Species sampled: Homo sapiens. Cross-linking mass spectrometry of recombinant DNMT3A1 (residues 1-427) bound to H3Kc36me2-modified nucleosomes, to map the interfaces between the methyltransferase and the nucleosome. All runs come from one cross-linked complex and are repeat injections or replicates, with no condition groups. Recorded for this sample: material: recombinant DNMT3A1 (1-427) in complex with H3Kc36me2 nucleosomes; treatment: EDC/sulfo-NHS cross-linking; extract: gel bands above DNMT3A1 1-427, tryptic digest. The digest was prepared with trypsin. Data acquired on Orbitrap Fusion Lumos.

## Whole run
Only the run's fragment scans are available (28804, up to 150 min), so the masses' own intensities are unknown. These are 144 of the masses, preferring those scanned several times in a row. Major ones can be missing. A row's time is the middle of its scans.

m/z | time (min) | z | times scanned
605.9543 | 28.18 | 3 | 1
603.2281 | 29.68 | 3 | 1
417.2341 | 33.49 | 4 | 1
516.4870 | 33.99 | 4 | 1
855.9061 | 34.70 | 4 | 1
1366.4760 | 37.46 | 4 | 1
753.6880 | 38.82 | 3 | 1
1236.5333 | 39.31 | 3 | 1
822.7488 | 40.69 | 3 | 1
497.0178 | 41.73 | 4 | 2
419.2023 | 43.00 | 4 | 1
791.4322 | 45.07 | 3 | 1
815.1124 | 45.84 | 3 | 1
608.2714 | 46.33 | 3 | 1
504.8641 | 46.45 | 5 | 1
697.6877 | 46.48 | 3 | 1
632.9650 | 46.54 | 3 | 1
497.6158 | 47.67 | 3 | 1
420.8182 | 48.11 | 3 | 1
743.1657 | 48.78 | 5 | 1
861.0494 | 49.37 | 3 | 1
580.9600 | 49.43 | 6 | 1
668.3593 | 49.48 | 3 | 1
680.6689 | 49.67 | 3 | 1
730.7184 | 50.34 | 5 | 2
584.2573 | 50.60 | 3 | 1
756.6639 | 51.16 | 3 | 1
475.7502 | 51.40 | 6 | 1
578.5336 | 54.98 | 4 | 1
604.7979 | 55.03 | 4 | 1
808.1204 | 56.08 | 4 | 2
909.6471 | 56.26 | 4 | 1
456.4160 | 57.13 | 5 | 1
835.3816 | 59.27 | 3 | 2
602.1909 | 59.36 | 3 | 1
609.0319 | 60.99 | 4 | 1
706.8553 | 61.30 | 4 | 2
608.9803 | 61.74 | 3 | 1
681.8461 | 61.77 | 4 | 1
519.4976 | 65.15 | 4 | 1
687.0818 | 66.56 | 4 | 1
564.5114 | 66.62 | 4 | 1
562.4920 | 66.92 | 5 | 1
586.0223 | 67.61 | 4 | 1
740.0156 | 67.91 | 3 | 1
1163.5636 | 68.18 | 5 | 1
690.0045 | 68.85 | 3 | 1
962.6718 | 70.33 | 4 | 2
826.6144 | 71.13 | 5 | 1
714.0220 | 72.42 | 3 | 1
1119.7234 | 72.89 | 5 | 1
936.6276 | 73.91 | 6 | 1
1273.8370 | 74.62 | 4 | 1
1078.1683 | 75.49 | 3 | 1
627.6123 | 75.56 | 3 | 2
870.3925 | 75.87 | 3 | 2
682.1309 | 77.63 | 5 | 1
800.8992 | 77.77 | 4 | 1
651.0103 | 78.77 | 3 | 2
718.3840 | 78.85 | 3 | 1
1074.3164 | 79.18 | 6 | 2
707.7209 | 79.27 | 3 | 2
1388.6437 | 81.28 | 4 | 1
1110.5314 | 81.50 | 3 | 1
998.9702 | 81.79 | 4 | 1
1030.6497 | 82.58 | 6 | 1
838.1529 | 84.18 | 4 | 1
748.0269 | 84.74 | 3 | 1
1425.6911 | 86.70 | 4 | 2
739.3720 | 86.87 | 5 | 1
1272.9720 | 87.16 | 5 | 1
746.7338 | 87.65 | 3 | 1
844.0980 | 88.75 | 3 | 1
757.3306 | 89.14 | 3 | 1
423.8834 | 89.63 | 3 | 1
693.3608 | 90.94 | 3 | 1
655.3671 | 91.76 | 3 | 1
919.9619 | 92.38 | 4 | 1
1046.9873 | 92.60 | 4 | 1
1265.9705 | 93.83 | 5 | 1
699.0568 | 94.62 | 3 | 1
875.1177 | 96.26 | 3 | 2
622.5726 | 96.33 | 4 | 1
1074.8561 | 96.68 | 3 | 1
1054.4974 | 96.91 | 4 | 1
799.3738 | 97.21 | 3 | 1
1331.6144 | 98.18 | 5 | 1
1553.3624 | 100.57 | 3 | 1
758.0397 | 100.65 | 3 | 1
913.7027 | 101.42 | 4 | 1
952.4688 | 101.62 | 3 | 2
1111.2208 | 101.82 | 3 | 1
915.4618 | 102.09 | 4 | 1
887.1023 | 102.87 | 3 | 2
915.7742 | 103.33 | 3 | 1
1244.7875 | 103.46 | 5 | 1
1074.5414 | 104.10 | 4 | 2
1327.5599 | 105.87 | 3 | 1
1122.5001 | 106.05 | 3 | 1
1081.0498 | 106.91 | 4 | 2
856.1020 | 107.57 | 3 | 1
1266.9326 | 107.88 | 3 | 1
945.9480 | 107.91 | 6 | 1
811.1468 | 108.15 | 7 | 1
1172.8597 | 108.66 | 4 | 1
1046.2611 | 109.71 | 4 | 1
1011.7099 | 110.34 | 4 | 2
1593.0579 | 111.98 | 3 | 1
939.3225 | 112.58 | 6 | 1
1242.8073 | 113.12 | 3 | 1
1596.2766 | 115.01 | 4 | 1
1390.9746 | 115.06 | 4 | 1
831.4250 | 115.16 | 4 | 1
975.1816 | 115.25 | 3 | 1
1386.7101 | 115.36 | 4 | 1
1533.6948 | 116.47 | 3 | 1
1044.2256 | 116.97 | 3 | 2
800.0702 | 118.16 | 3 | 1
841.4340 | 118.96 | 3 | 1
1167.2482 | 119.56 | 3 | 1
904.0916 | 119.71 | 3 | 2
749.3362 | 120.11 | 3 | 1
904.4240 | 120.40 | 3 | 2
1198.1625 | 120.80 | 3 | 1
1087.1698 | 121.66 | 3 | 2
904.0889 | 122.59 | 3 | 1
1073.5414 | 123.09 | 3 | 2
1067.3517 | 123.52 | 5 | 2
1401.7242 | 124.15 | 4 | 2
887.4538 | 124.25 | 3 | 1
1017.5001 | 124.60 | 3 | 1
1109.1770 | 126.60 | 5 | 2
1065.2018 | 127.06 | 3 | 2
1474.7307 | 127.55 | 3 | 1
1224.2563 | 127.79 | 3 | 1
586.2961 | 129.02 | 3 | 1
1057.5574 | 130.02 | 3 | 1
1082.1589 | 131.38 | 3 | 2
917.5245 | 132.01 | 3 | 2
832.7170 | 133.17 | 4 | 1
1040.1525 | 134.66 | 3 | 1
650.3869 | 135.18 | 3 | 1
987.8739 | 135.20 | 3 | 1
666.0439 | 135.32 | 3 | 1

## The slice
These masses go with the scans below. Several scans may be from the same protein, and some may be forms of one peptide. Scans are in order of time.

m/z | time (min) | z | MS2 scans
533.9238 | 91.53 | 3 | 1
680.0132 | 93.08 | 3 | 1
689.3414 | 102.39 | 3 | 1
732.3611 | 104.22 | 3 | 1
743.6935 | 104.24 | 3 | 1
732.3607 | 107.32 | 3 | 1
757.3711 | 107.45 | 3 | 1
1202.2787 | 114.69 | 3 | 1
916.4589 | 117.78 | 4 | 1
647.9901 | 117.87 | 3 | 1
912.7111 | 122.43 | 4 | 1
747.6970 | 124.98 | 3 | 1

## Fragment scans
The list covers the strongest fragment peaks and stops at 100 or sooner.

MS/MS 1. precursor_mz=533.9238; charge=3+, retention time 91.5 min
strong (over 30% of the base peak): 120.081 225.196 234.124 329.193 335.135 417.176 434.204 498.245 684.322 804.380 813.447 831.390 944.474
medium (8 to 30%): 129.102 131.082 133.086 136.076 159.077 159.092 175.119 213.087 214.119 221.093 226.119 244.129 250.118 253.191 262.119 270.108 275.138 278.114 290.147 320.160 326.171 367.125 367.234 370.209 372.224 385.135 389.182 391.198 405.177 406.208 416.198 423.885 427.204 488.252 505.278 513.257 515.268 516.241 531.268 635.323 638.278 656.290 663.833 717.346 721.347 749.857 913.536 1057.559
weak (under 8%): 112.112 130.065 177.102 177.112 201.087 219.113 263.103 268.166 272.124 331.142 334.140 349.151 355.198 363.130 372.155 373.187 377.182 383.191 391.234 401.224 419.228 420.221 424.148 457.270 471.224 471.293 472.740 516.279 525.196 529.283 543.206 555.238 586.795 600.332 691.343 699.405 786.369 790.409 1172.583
Assigned peaks:
* 175.119 = y1
* 290.147 = y2
* 427.204 = y3
* 498.245 = y4
* 684.322 = y5
* 831.390 = y6
* 416.198 = y6 2+
* 944.474 = y7
* 472.740 = y7 2+
* 1057.559 = y8
* 529.283 = y8 2+
* 1172.583 = y9
* 586.795 = y9 2+
* 635.323 = y10 2+
* 663.833 = y11 2+
* 721.347 = y12 2+
* 749.857 = y13 2+
* 159.077 = b2
* 543.206 = b6
* 656.290 = b7
* 525.196 = b6-H2O
* 638.278 = b7-H2O
* 131.082 = a2
* 270.108 = int. DGP
* 326.171 = int. PDI
* 383.191 = int. GPDI
* 385.135 = int. DGPD
* 120.081 = F immonium
* 159.092 = W immonium
Interpretation: TGDGPDIIFWAHDR (0.99)

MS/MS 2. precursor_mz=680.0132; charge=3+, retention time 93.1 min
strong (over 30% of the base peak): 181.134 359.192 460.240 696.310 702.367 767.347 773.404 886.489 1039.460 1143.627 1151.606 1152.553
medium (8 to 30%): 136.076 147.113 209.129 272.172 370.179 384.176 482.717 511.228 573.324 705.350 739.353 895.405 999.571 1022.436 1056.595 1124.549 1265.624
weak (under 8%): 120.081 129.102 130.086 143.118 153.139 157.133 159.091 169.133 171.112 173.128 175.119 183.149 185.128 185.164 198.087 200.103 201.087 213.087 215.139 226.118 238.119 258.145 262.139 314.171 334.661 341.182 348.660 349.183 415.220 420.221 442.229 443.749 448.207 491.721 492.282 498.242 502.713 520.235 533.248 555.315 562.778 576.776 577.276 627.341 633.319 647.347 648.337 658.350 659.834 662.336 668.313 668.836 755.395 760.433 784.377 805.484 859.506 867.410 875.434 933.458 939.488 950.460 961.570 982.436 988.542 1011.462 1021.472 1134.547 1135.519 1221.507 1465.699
Assigned peaks:
* 147.113 = y1
* 262.139 = y2
* 359.192 = y3
* 460.240 = y4
* 573.324 = y5
* 702.367 = y6
* 773.404 = y7
* 886.489 = y8
* 443.749 = y8 2+
* 999.571 = y9
* 1056.595 = y10
* 1143.627 = y11
* 533.248 = b5
* 696.310 = b6
* 348.660 = b6 2+
* 767.347 = b7
* 384.176 = b7 2+
* 895.405 = b8
* 448.207 = b8 2+
* 982.436 = b9
* 491.721 = b9 2+
* 1039.460 = b10
* 520.235 = b10 2+
* 1152.553 = b11
* 576.776 = b11 2+
* 1265.624 = b12
* 633.319 = b12 2+
* 668.836 = b13 2+
* 1465.699 = b14
* 129.102 = y1-H2O
* 130.086 = y1-NH3
* 341.182 = y3-H2O
* 442.229 = y4-H2O
* 555.315 = y5-H2O
* 755.395 = y7-H2O
* 627.341 = y12-H2O 2+
* 875.434 = y17-NH3 2+
* 482.717 = b9-H2O 2+
* 1022.436 = b10-NH3
* 511.228 = b10-H2O 2+
* 1135.519 = b11-NH3
* 659.834 = b13-H2O 2+
* 668.313 = a6
* 739.353 = a7
* 867.410 = a8
* 1011.462 = a10
* 1124.549 = a11
* 143.118 = int. GL-CO
* 157.133 = int. LA-CO
* 171.112 = int. GL
* 185.128 = int. LA
* 200.103 = int. AQ
* 201.087 = int. AE
* 213.087 = int. PD
* 215.139 = int. IT
* 258.145 = int. SGL
* 314.171 = int. LAE
* 415.220 = int. AEIT
* 120.081 = F immonium
* 136.076 = Y immonium
* 577.276 = b11 2+ M+1
Interpretation: DRFGGYAQSGLLAEITPDK (0.99)

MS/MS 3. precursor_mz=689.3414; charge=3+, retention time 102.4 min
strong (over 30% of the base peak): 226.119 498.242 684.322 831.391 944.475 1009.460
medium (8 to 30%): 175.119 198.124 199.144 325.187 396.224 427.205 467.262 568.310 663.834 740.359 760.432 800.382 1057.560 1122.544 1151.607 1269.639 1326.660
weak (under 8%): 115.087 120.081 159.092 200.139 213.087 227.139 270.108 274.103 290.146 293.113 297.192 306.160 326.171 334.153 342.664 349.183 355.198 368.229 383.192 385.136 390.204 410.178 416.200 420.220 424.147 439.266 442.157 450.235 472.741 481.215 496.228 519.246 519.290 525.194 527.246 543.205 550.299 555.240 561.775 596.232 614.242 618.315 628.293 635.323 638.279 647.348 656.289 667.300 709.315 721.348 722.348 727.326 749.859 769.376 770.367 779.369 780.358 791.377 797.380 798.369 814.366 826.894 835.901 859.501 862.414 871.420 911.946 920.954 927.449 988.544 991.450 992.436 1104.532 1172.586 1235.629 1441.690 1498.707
Compared with scan 1, the neutral mass is about 466.25 Da heavier. Shared peaks include that scan's y7, y7 2+, y8, y9, y10 2+, y11 2+, y12 2+ and y13 2+. Shifted by that mass: scan 1's b6 to 1009.460 (b11 here), b7 to 1122.544 (b12 here).
Assigned peaks:
* 175.119 = y1
* 290.146 = y2
* 427.205 = y3
* 498.242 = y4
* 684.322 = y5
* 342.664 = y5 2+
* 831.391 = y6
* 416.200 = y6 2+
* 944.475 = y7
* 472.741 = y7 2+
* 1057.560 = y8
* 1172.586 = y9
* 1269.639 = y10
* 635.323 = y10 2+
* 1326.660 = y11
* 663.834 = y11 2+
* 1441.690 = y12
* 721.348 = y12 2+
* 1498.707 = y13
* 749.859 = y13 2+
* 800.382 = y14 2+
* 835.901 = y15 2+
* 871.420 = y16 2+
* 920.954 = y17 2+
* 226.119 = b2
* 325.187 = b3
* 396.224 = b4
* 467.262 = b5
* 568.310 = b6
* 740.359 = b8
* 797.380 = b9
* 1009.460 = b11
* 1122.544 = b12
* 1235.629 = b13
* 410.178 = y3-NH3
* 481.215 = y4-NH3
* 667.300 = y5-NH3
* 334.153 = y5-NH3 2+
* 814.366 = y6-NH3
* 927.449 = y7-NH3
* 791.377 = y14-H2O 2+
* 826.894 = y15-H2O 2+
* 862.414 = y16-H2O 2+
* 911.946 = y17-H2O 2+
* 450.235 = b5-NH3
* 550.299 = b6-H2O
* 722.348 = b8-H2O
* 779.369 = b9-H2O
* 780.358 = b9-NH3
* 991.450 = b11-H2O
* 992.436 = b11-NH3
* 1104.532 = b12-H2O
* 198.124 = a2
* 297.192 = a3
* 368.229 = a4
* 439.266 = a5
* 213.087 = int. PD
* 270.108 = int. DGP
* 274.103 = int. TGD
* 326.171 = int. PDI
* 383.192 = int. GPDI
* 385.136 = int. DGPD
* 120.081 = F immonium
* 159.092 = W immonium
Interpretation: PQVAATGDGPDIIFWAHDR (0.99)

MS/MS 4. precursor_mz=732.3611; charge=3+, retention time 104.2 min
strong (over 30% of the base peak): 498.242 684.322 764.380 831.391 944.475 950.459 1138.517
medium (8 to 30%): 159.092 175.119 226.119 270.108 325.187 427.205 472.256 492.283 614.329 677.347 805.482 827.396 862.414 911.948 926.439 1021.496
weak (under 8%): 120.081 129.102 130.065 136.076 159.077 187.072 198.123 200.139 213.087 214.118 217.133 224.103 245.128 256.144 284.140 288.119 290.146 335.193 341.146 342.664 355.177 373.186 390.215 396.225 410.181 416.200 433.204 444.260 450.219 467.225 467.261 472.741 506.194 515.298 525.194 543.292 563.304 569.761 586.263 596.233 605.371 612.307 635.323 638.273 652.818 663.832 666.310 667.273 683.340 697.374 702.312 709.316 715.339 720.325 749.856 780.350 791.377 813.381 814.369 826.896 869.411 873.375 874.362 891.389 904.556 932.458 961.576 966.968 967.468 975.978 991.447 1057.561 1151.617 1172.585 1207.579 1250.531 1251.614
Against scan 3, the neutral mass is about 129.06 Da heavier. The peaks in common include scan 3's y6 2+, y7, y7 2+, y8, y9, y10 2+, y11 2+ and y13 2+. Shifted by that mass: scan 3's b6 to 697.374 (b7 here), b8 to 869.411 (b9 here), b9 to 926.439 (b10 here), b11 to 1138.517 (b12 here).
Assigned peaks:
* 175.119 = y1
* 290.146 = y2
* 427.205 = y3
* 498.242 = y4
* 684.322 = y5
* 342.664 = y5 2+
* 831.391 = y6
* 416.200 = y6 2+
* 944.475 = y7
* 472.741 = y7 2+
* 1057.561 = y8
* 1172.585 = y9
* 635.323 = y10 2+
* 663.832 = y11 2+
* 749.856 = y13 2+
* 791.377 = y14 2+
* 826.896 = y15 2+
* 862.414 = y16 2+
* 911.948 = y17 2+
* 975.978 = y18 2+
* 683.340 = y19 3+
* 245.128 = b2
* 373.186 = b3
* 472.256 = b4
* 543.292 = b5
* 614.329 = b6
* 697.374 = b7
* 869.411 = b9
* 926.439 = b10
* 1138.517 = b12
* 410.181 = y3-NH3
* 666.310 = y5-H2O
* 813.381 = y6-H2O
* 814.369 = y6-NH3
* 966.968 = y18-H2O 2+
* 967.468 = y18-NH3 2+
* 355.177 = b3-H2O
* 217.133 = a2
* 444.260 = a4
* 515.298 = a5
* 198.123 = int. PQ-CO
* 213.087 = int. PD
* 226.119 = int. PQ
* 270.108 = int. DGP
* 325.187 = int. PQV
* 396.225 = int. PQVA
* 467.261 = int. PQVAA
* 120.081 = F immonium
* 159.092 = W immonium
* 827.396 = y15 2+ M+1
Interpretation: FPQVAAT(-18.01)GDGPDIIFWAHDR (0.80) or FPQVAATGD(-18.01)GPDIIFWAHDR (0.05)
The peaks do not settle the modification site.

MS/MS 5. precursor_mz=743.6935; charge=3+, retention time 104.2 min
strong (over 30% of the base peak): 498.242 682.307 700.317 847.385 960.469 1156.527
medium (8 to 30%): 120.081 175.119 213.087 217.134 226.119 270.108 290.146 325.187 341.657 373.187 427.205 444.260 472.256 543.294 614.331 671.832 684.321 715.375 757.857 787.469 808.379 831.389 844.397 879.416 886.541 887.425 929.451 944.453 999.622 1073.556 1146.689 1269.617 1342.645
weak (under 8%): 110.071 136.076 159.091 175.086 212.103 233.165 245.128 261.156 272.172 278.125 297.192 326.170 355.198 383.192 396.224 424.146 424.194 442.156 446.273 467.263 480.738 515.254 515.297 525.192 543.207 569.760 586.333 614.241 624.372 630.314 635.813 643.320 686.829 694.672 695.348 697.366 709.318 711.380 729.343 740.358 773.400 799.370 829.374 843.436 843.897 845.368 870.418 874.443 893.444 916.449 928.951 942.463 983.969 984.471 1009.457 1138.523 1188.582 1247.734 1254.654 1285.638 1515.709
Compared with scan 3, this peptide measures about 163.06 Da heavier. Recurring here: that scan's y1, y2, y3 and y4. Moved by the same mass, divided by the ion's charge: scan 3's y5 to 847.385 (y6 here), y5 2+ to 424.194 (y6 2+ here).
Assigned peaks:
* 175.119 = y1
* 290.146 = y2
* 427.205 = y3
* 498.242 = y4
* 700.317 = y5
* 847.385 = y6
* 424.194 = y6 2+
* 960.469 = y7
* 480.738 = y7 2+
* 1073.556 = y8
* 1188.582 = y9
* 1285.638 = y10
* 643.320 = y10 2+
* 1342.645 = y11
* 671.832 = y11 2+
* 729.343 = y12 2+
* 757.857 = y13 2+
* 808.379 = y14 2+
* 843.897 = y15 2+
* 879.416 = y16 2+
* 928.951 = y17 2+
* 694.672 = y19 3+
* 245.128 = b2
* 373.187 = b3
* 472.256 = b4
* 543.294 = b5
* 614.331 = b6
* 715.375 = b7
* 887.425 = b9
* 944.453 = b10
* 1156.527 = b12
* 1269.617 = b13
* 682.307 = y5-H2O
* 341.657 = y5-H2O 2+
* 829.374 = y6-H2O
* 942.463 = y7-H2O
* 799.370 = y14-H2O 2+
* 870.418 = y16-H2O 2+
* 983.969 = y18-H2O 2+
* 984.471 = y18-NH3 2+
* 697.366 = b7-H2O
* 1138.523 = b12-H2O
* 217.134 = a2
* 444.260 = a4
* 515.297 = a5
* 586.333 = a6
* 916.449 = a10
* 213.087 = int. PD
* 226.119 = int. PQ
* 270.108 = int. DGP
* 325.187 = int. PQV
* 326.170 = int. PDI
* 383.192 = int. GPDI
* 396.224 = int. PQVA
* 467.263 = int. PQVAA
* 110.071 = H immonium
* 120.081 = F immonium
* 159.091 = W immonium
* 844.397 = y15 2+ M+1
* 929.451 = y17 2+ M+1
Interpretation: FPQVAATGDGPDIIFW(+15.99)AHDR (0.75)

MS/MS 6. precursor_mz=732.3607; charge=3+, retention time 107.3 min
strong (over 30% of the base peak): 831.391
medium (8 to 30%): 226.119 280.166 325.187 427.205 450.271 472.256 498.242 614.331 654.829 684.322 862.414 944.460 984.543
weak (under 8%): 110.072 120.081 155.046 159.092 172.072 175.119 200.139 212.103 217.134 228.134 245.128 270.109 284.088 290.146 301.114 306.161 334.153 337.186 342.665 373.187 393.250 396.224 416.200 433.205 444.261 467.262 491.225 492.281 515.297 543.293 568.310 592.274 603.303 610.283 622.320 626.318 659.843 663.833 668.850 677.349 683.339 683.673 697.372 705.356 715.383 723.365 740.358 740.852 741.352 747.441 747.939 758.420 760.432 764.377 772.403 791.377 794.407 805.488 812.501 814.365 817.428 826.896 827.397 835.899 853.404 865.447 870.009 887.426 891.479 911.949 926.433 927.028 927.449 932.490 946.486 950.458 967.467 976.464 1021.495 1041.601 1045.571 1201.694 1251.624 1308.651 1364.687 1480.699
Relative to scan 3, this peptide measures about 129.06 Da heavier. Shared peaks include scan 3's y1, y2, y3, y4, y5, y5 2+, y6 and y6 2+. Shifted by that mass: that scan's b13 to 1364.687 (b14 here).
Assigned peaks:
* 175.119 = y1
* 290.146 = y2
* 427.205 = y3
* 498.242 = y4
* 684.322 = y5
* 342.665 = y5 2+
* 831.391 = y6
* 416.200 = y6 2+
* 626.318 = y10 2+
* 1308.651 = y11
* 654.829 = y11 2+
* 1480.699 = y13
* 740.852 = y13 2+
* 791.377 = y14 2+
* 826.896 = y15 2+
* 862.414 = y16 2+
* 911.949 = y17 2+
* 683.339 = y19 3+
* 245.128 = b2
* 373.187 = b3
* 472.256 = b4
* 543.293 = b5
* 614.331 = b6
* 715.383 = b7
* 772.403 = b8
* 887.426 = b9
* 1364.687 = b14
* 334.153 = y5-NH3 2+
* 814.365 = y6-NH3
* 927.449 = y7-NH3
* 853.404 = y16-H2O 2+
* 967.467 = y18-NH3 2+
* 697.372 = b7-H2O
* 926.433 = b10-H2O
* 217.134 = a2
* 444.261 = a4
* 515.297 = a5
* 200.139 = int. QV-CO
* 226.119 = int. PQ
* 228.134 = int. QV
* 270.109 = int. DGP
* 325.187 = int. PQV
* 396.224 = int. PQVA
* 467.262 = int. PQVAA
* 568.310 = int. PD(-18.01)IIF
* 110.072 = H immonium
* 120.081 = F immonium
* 159.092 = W immonium
* 683.673 = y19 3+ M+1
* 741.352 = y13 2+ M+1
* 827.397 = y15 2+ M+1
Interpretation: FPQVAATGDGPD(-18.01)IIFWAHDR (0.85)

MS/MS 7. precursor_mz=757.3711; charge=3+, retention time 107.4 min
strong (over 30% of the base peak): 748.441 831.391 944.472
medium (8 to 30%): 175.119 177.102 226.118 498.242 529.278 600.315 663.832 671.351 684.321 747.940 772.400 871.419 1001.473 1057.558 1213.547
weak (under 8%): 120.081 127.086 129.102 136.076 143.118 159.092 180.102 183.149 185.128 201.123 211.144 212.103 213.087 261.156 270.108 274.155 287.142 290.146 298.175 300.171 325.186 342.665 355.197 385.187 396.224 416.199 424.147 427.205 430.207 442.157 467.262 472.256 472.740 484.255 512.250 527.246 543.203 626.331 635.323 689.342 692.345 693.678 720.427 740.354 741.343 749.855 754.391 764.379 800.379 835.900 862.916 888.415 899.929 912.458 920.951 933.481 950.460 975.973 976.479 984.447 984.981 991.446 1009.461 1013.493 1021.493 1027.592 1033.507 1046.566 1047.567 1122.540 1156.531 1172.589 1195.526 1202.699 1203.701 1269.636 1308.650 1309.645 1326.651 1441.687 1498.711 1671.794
Compared with scan 6, this peptide measures about 75.03 Da heavier. The peaks in common include that scan's y1, y2, y3, y4, y5, y5 2+, y6 and y6 2+. Shifted by that mass, divided by the ion's charge: scan 6's y10 2+ to 663.832 (y11 2+ here).
Assigned peaks:
* 175.119 = y1
* 290.146 = y2
* 427.205 = y3
* 498.242 = y4
* 684.321 = y5
* 342.665 = y5 2+
* 831.391 = y6
* 416.199 = y6 2+
* 944.472 = y7
* 472.740 = y7 2+
* 1057.558 = y8
* 1172.589 = y9
* 1269.636 = y10
* 635.323 = y10 2+
* 663.832 = y11 2+
* 1441.687 = y12
* 1498.711 = y13
* 749.855 = y13 2+
* 800.379 = y14 2+
* 835.900 = y15 2+
* 871.419 = y16 2+
* 920.951 = y17 2+
* 984.981 = y18 2+
* 1033.507 = y19 2+
* 689.342 = y19 3+
* 430.207 = b3
* 529.278 = b4
* 600.315 = b5
* 671.351 = b6
* 772.400 = b7
* 1001.473 = b10
* 1213.547 = b12
* 1308.650 = y11-H2O
* 1309.645 = y11-NH3
* 741.343 = y13-NH3 2+
* 975.973 = y18-H2O 2+
* 512.250 = b4-NH3
* 754.391 = b7-H2O
* 984.447 = b10-NH3
* 177.102 = a1
* 274.155 = a2
* 213.087 = int. PD
* 226.118 = int. PQ
* 270.108 = int. DGP
* 325.186 = int. PQV
* 396.224 = int. PQVA
* 467.262 = int. PQVAA
* 120.081 = F immonium
* 159.092 = W immonium
* 976.479 = y18-H2O 2+ M+1
Interpretation: (+57.02)-FPQVAATGDGPDIIFWAHDR (0.85)

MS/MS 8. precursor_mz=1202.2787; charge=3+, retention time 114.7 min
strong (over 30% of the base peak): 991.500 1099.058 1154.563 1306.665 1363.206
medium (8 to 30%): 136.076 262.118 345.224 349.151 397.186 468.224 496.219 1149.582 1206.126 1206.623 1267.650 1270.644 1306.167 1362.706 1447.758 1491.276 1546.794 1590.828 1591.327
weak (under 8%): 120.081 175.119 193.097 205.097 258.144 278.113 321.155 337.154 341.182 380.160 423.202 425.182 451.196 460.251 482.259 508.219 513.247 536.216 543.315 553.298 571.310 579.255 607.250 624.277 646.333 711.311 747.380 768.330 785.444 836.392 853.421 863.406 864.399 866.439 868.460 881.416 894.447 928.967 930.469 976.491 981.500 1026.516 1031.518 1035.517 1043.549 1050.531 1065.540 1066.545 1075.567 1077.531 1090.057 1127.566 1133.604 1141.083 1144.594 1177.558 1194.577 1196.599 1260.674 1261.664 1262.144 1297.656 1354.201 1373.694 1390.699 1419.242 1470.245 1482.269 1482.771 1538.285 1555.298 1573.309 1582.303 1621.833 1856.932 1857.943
Assigned peaks:
* 175.119 = y1
* 345.224 = y3
* 460.251 = y4
* 646.333 = y5
* 747.380 = y6
* 894.447 = y7
* 991.500 = y8
* 1154.563 = y9
* 1267.650 = y10
* 1856.932 = y15
* 928.967 = y15 2+
* 1050.531 = y17 2+
* 1099.058 = y18 2+
* 1149.582 = y19 2+
* 1206.126 = y20 2+
* 1270.644 = y21 2+
* 1306.167 = y22 2+
* 1362.706 = y23 2+
* 1419.242 = y24 2+
* 1447.758 = y25 2+
* 1491.276 = y26 2+
* 1555.298 = y27 2+
* 1590.828 = y28 2+
* 205.097 = b2
* 262.118 = b3
* 425.182 = b4
* 496.219 = b5
* 624.277 = b6
* 711.311 = b7
* 768.330 = b8
* 881.416 = b9
* 1065.540 = b11
* 1194.577 = b12
* 1090.057 = y18-H2O 2+
* 1297.656 = y22-NH3 2+
* 1354.201 = y23-NH3 2+
* 1482.269 = y26-H2O 2+
* 1482.771 = y26-NH3 2+
* 1546.794 = y27-NH3 2+
* 1582.303 = y28-NH3 2+
* 607.250 = b6-NH3
* 863.406 = b9-H2O
* 976.491 = b10-H2O
* 1177.558 = b12-NH3
* 1390.699 = b14-H2O
* 866.439 = b17-NH3 2+
* 397.186 = a4
* 468.224 = a5
* 853.421 = a9
* 1196.599 = parent-NH3 3+
* 258.144 = int. SGL
* 278.113 = int. GGY
* 341.182 = int. PDK
* 349.151 = int. GGYA
* 120.081 = F immonium
* 136.076 = Y immonium
* 1066.545 = b11 M+1
* 1206.623 = y20 2+ M+1
* 1306.665 = y22 2+ M+1
* 1363.206 = y23 2+ M+1
* 1591.327 = y28 2+ M+1
* 1857.943 = y15 M+1
Interpretation: FGGYAQSGLLAEITPDKAFQDKLYPFTWDAVR (0.99)

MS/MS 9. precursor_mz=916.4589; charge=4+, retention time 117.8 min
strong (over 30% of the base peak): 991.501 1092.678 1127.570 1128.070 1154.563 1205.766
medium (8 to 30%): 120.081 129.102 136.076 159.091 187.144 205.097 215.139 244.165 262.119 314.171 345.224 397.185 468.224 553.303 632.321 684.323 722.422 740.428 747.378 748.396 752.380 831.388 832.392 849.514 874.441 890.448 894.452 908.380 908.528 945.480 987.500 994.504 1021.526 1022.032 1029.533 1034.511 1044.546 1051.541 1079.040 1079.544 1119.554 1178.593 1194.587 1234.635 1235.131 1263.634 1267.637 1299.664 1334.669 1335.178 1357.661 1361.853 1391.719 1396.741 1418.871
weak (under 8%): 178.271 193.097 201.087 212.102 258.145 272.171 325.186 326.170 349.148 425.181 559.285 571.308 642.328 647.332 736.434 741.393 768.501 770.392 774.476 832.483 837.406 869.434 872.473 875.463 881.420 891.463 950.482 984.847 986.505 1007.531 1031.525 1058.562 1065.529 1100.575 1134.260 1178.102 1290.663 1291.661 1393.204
Assigned peaks:
* 345.224 = y3
* 747.378 = y6
* 894.452 = y7
* 991.501 = y8
* 1154.563 = y9
* 1267.637 = y10
* 1022.032 = y16 2+
* 1079.544 = y17 2+
* 1128.070 = y18 2+
* 752.380 = y18 3+
* 1178.593 = y19 2+
* 1235.131 = y20 2+
* 1299.664 = y21 2+
* 1335.178 = y22 2+
* 890.448 = y22 3+
* 1391.719 = y23 2+
* 984.847 = y25 3+
* 205.097 = b2
* 262.119 = b3
* 425.181 = b4
* 881.420 = b9
* 994.504 = b10
* 1065.529 = b11
* 1194.587 = b12
* 891.463 = b24 3+
* 1119.554 = y18-NH3 2+
* 1290.663 = y21-H2O 2+
* 187.144 = int. IT-CO
* 201.087 = int. AE
* 215.139 = int. IT
* 258.145 = int. SGL
* 314.171 = int. LAE
* 120.081 = F immonium
* 136.076 = Y immonium
* 159.091 = W immonium
Interpretation: FGGYAQSGLLAEITPDKAFQDK(+58.01)LYPFTWDAVR (0.40) or FGGYAQSGLLAEITPDK(+58.01)AFQDKLYPFTWDAVR (0.30)
The peaks do not settle the modification site.

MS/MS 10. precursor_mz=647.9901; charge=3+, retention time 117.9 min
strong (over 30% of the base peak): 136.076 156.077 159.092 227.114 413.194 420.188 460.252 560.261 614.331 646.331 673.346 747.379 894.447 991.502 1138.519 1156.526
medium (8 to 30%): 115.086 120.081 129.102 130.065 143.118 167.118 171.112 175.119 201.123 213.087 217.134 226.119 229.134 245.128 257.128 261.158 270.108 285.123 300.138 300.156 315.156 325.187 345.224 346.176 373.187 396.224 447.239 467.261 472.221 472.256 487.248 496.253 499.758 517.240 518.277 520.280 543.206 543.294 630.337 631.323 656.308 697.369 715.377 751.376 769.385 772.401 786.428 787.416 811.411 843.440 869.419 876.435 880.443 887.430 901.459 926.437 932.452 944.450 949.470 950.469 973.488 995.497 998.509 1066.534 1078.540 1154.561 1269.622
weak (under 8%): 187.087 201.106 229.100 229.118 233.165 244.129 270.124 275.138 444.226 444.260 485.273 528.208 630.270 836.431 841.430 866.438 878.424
Relative to scan 6, this peptide measures about 253.11 Da lighter. The peaks in common include scan 6's b2, b3, b4, b5, b6, b7, b8 and b9. Shifted by that mass, divided by the ion's charge: scan 6's y10 2+ to 499.758 (y8 2+ here).
Assigned peaks:
* 156.077 = y1
* 227.114 = y2
* 413.194 = y3
* 560.261 = y4
* 673.346 = y5
* 786.428 = y6
* 901.459 = y7
* 998.509 = y8
* 499.758 = y8 2+
* 245.128 = b2
* 373.187 = b3
* 472.256 = b4
* 543.294 = b5
* 614.331 = b6
* 715.377 = b7
* 772.401 = b8
* 887.430 = b9
* 944.450 = b10
* 1156.526 = b12
* 1269.622 = b13
* 697.369 = b7-H2O
* 869.419 = b9-H2O
* 926.437 = b10-H2O
* 1138.519 = b12-H2O
* 217.134 = a2
* 444.260 = a4
* 226.119 = int. AAT-H2O
* 244.129 = int. AAT
* 270.108 = int. DGP
* 325.187 = int. PQV
* 396.224 = int. PQVA
* 447.239 = int. IFW
* 467.261 = int. PQVAA
* 518.277 = int. IFWA
* 120.081 = F immonium
* 159.092 = W immonium
Interpretation: FPQVAATGDGPDIIFWAH (0.98)

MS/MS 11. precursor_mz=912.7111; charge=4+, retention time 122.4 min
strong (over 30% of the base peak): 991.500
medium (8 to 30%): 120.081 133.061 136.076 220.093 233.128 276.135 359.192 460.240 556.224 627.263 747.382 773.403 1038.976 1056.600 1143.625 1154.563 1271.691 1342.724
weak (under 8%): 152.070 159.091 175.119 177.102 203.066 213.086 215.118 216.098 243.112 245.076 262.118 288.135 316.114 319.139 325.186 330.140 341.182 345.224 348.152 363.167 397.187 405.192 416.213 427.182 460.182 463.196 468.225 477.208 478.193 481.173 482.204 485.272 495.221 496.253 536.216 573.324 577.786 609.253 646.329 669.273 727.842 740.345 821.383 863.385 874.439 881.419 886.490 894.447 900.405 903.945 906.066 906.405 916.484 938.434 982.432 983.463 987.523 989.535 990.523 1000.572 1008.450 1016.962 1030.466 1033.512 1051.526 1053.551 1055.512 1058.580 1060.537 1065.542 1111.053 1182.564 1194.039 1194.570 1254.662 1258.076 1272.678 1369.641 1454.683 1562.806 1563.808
Assigned peaks:
* 175.119 = y1
* 345.224 = y3
* 646.329 = y5
* 747.382 = y6
* 894.447 = y7
* 991.500 = y8
* 496.253 = y8 2+
* 1154.563 = y9
* 577.786 = y9 2+
* 262.118 = b3
* 881.419 = b9
* 1065.542 = b11
* 1194.570 = b12
* 1111.053 = y18-H2O 2+
* 177.102 = a2
* 341.182 = int. PDK
* 363.167 = int. YAQ
* 120.081 = F immonium
* 136.076 = Y immonium
* 159.091 = W immonium
Interpretation: FGGYAQSGLLAEITPDKAFQDK(+42.01)LYPFTWDAVR picked at isotope +1 (0.75) or FGGYAQSGLLAEITPDK(+42.01)AFQDKLYPFTWDAVR picked at isotope +1 (0.15)
The peaks do not settle the modification site.

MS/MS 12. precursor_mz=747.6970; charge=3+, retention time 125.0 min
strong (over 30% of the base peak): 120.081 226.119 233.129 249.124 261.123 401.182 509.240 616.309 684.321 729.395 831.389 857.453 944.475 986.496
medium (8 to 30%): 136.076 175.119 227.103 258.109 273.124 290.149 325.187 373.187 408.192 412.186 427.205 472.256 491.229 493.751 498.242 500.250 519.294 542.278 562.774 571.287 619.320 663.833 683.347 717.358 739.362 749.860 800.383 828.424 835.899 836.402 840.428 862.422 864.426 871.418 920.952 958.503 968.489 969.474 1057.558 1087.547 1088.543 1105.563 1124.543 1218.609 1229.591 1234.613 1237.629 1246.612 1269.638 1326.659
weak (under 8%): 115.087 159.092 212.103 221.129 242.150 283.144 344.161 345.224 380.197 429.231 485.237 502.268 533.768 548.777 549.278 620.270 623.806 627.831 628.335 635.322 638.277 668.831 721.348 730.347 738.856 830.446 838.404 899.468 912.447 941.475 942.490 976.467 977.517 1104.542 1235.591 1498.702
Against scan 7, this peptide measures about 29.02 Da lighter. Shared peaks include scan 7's y10, y10 2+, y11 2+, y13, y13 2+, y15 2+, y16 2+ and y17 2+. Shifted by that mass: that scan's b3 to 401.182, b4 to 500.250, b5 to 571.287.
Assigned peaks:
* 175.119 = y1
* 290.149 = y2
* 427.205 = y3
* 498.242 = y4
* 684.321 = y5
* 831.389 = y6
* 944.475 = y7
* 1057.558 = y8
* 1269.638 = y10
* 635.322 = y10 2+
* 1326.659 = y11
* 663.833 = y11 2+
* 721.348 = y12 2+
* 1498.702 = y13
* 749.860 = y13 2+
* 835.899 = y15 2+
* 871.418 = y16 2+
* 920.952 = y17 2+
* 273.124 = b2
* 401.182 = b3
* 500.250 = b4
* 571.287 = b5
* 976.467 = b18 2+
* 912.447 = y17-NH3 2+
* 373.187 = a3
* 472.256 = a4
* 242.150 = int. VAA
* 325.187 = int. PQV
* 120.081 = F immonium
* 159.092 = W immonium
* 836.402 = y15 2+ M+1
Interpretation: (+27.99)-FPQVAATGDGPDIIFWAHDR (0.85)

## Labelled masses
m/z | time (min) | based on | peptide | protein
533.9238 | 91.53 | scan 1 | TGDGPDIIFWAHDR | malE
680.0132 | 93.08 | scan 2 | DRFGGYAQSGLLAEITPDK | malE
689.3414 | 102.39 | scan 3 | PQVAATGDGPDIIFWAHDR | malE
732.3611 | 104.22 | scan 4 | FPQVAAT(-18.01)GDGPDIIFWAHDR (site uncertain) | malE
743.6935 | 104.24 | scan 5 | FPQVAATGDGPDIIFW(+15.99)AHDR (uncertain) | malE, if the peptide is right
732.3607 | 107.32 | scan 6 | FPQVAATGDGPD(-18.01)IIFWAHDR | malE
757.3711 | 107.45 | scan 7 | (+57.02)-FPQVAATGDGPDIIFWAHDR | malE
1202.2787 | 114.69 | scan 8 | FGGYAQSGLLAEITPDKAFQDKLYPFTWDAVR | malE
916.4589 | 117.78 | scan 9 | FGGYAQSGLLAEITPDKAFQDK(+58.01)LYPFTWDAVR (only a guess) | malE, if the peptide is right
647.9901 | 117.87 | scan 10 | FPQVAATGDGPDIIFWAH | malE
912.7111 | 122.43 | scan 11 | FGGYAQSGLLAEITPDKAFQDK(+42.01)LYPFTWDAVR picked at isotope +1 (site uncertain) | malE
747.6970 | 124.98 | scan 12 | (+27.99)-FPQVAATGDGPDIIFWAHDR | malE

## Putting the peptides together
- Scans 1, 2, 3, 4, 6, 7, 8, 10, 11 and 12: 6 peptides of Maltose/maltodextrin-binding periplasmic protein (malE, P0AEX9, Escherichia coli). These scans cover residues 73-124 of its 396 residues. Scans 5 and 9 may belong here too.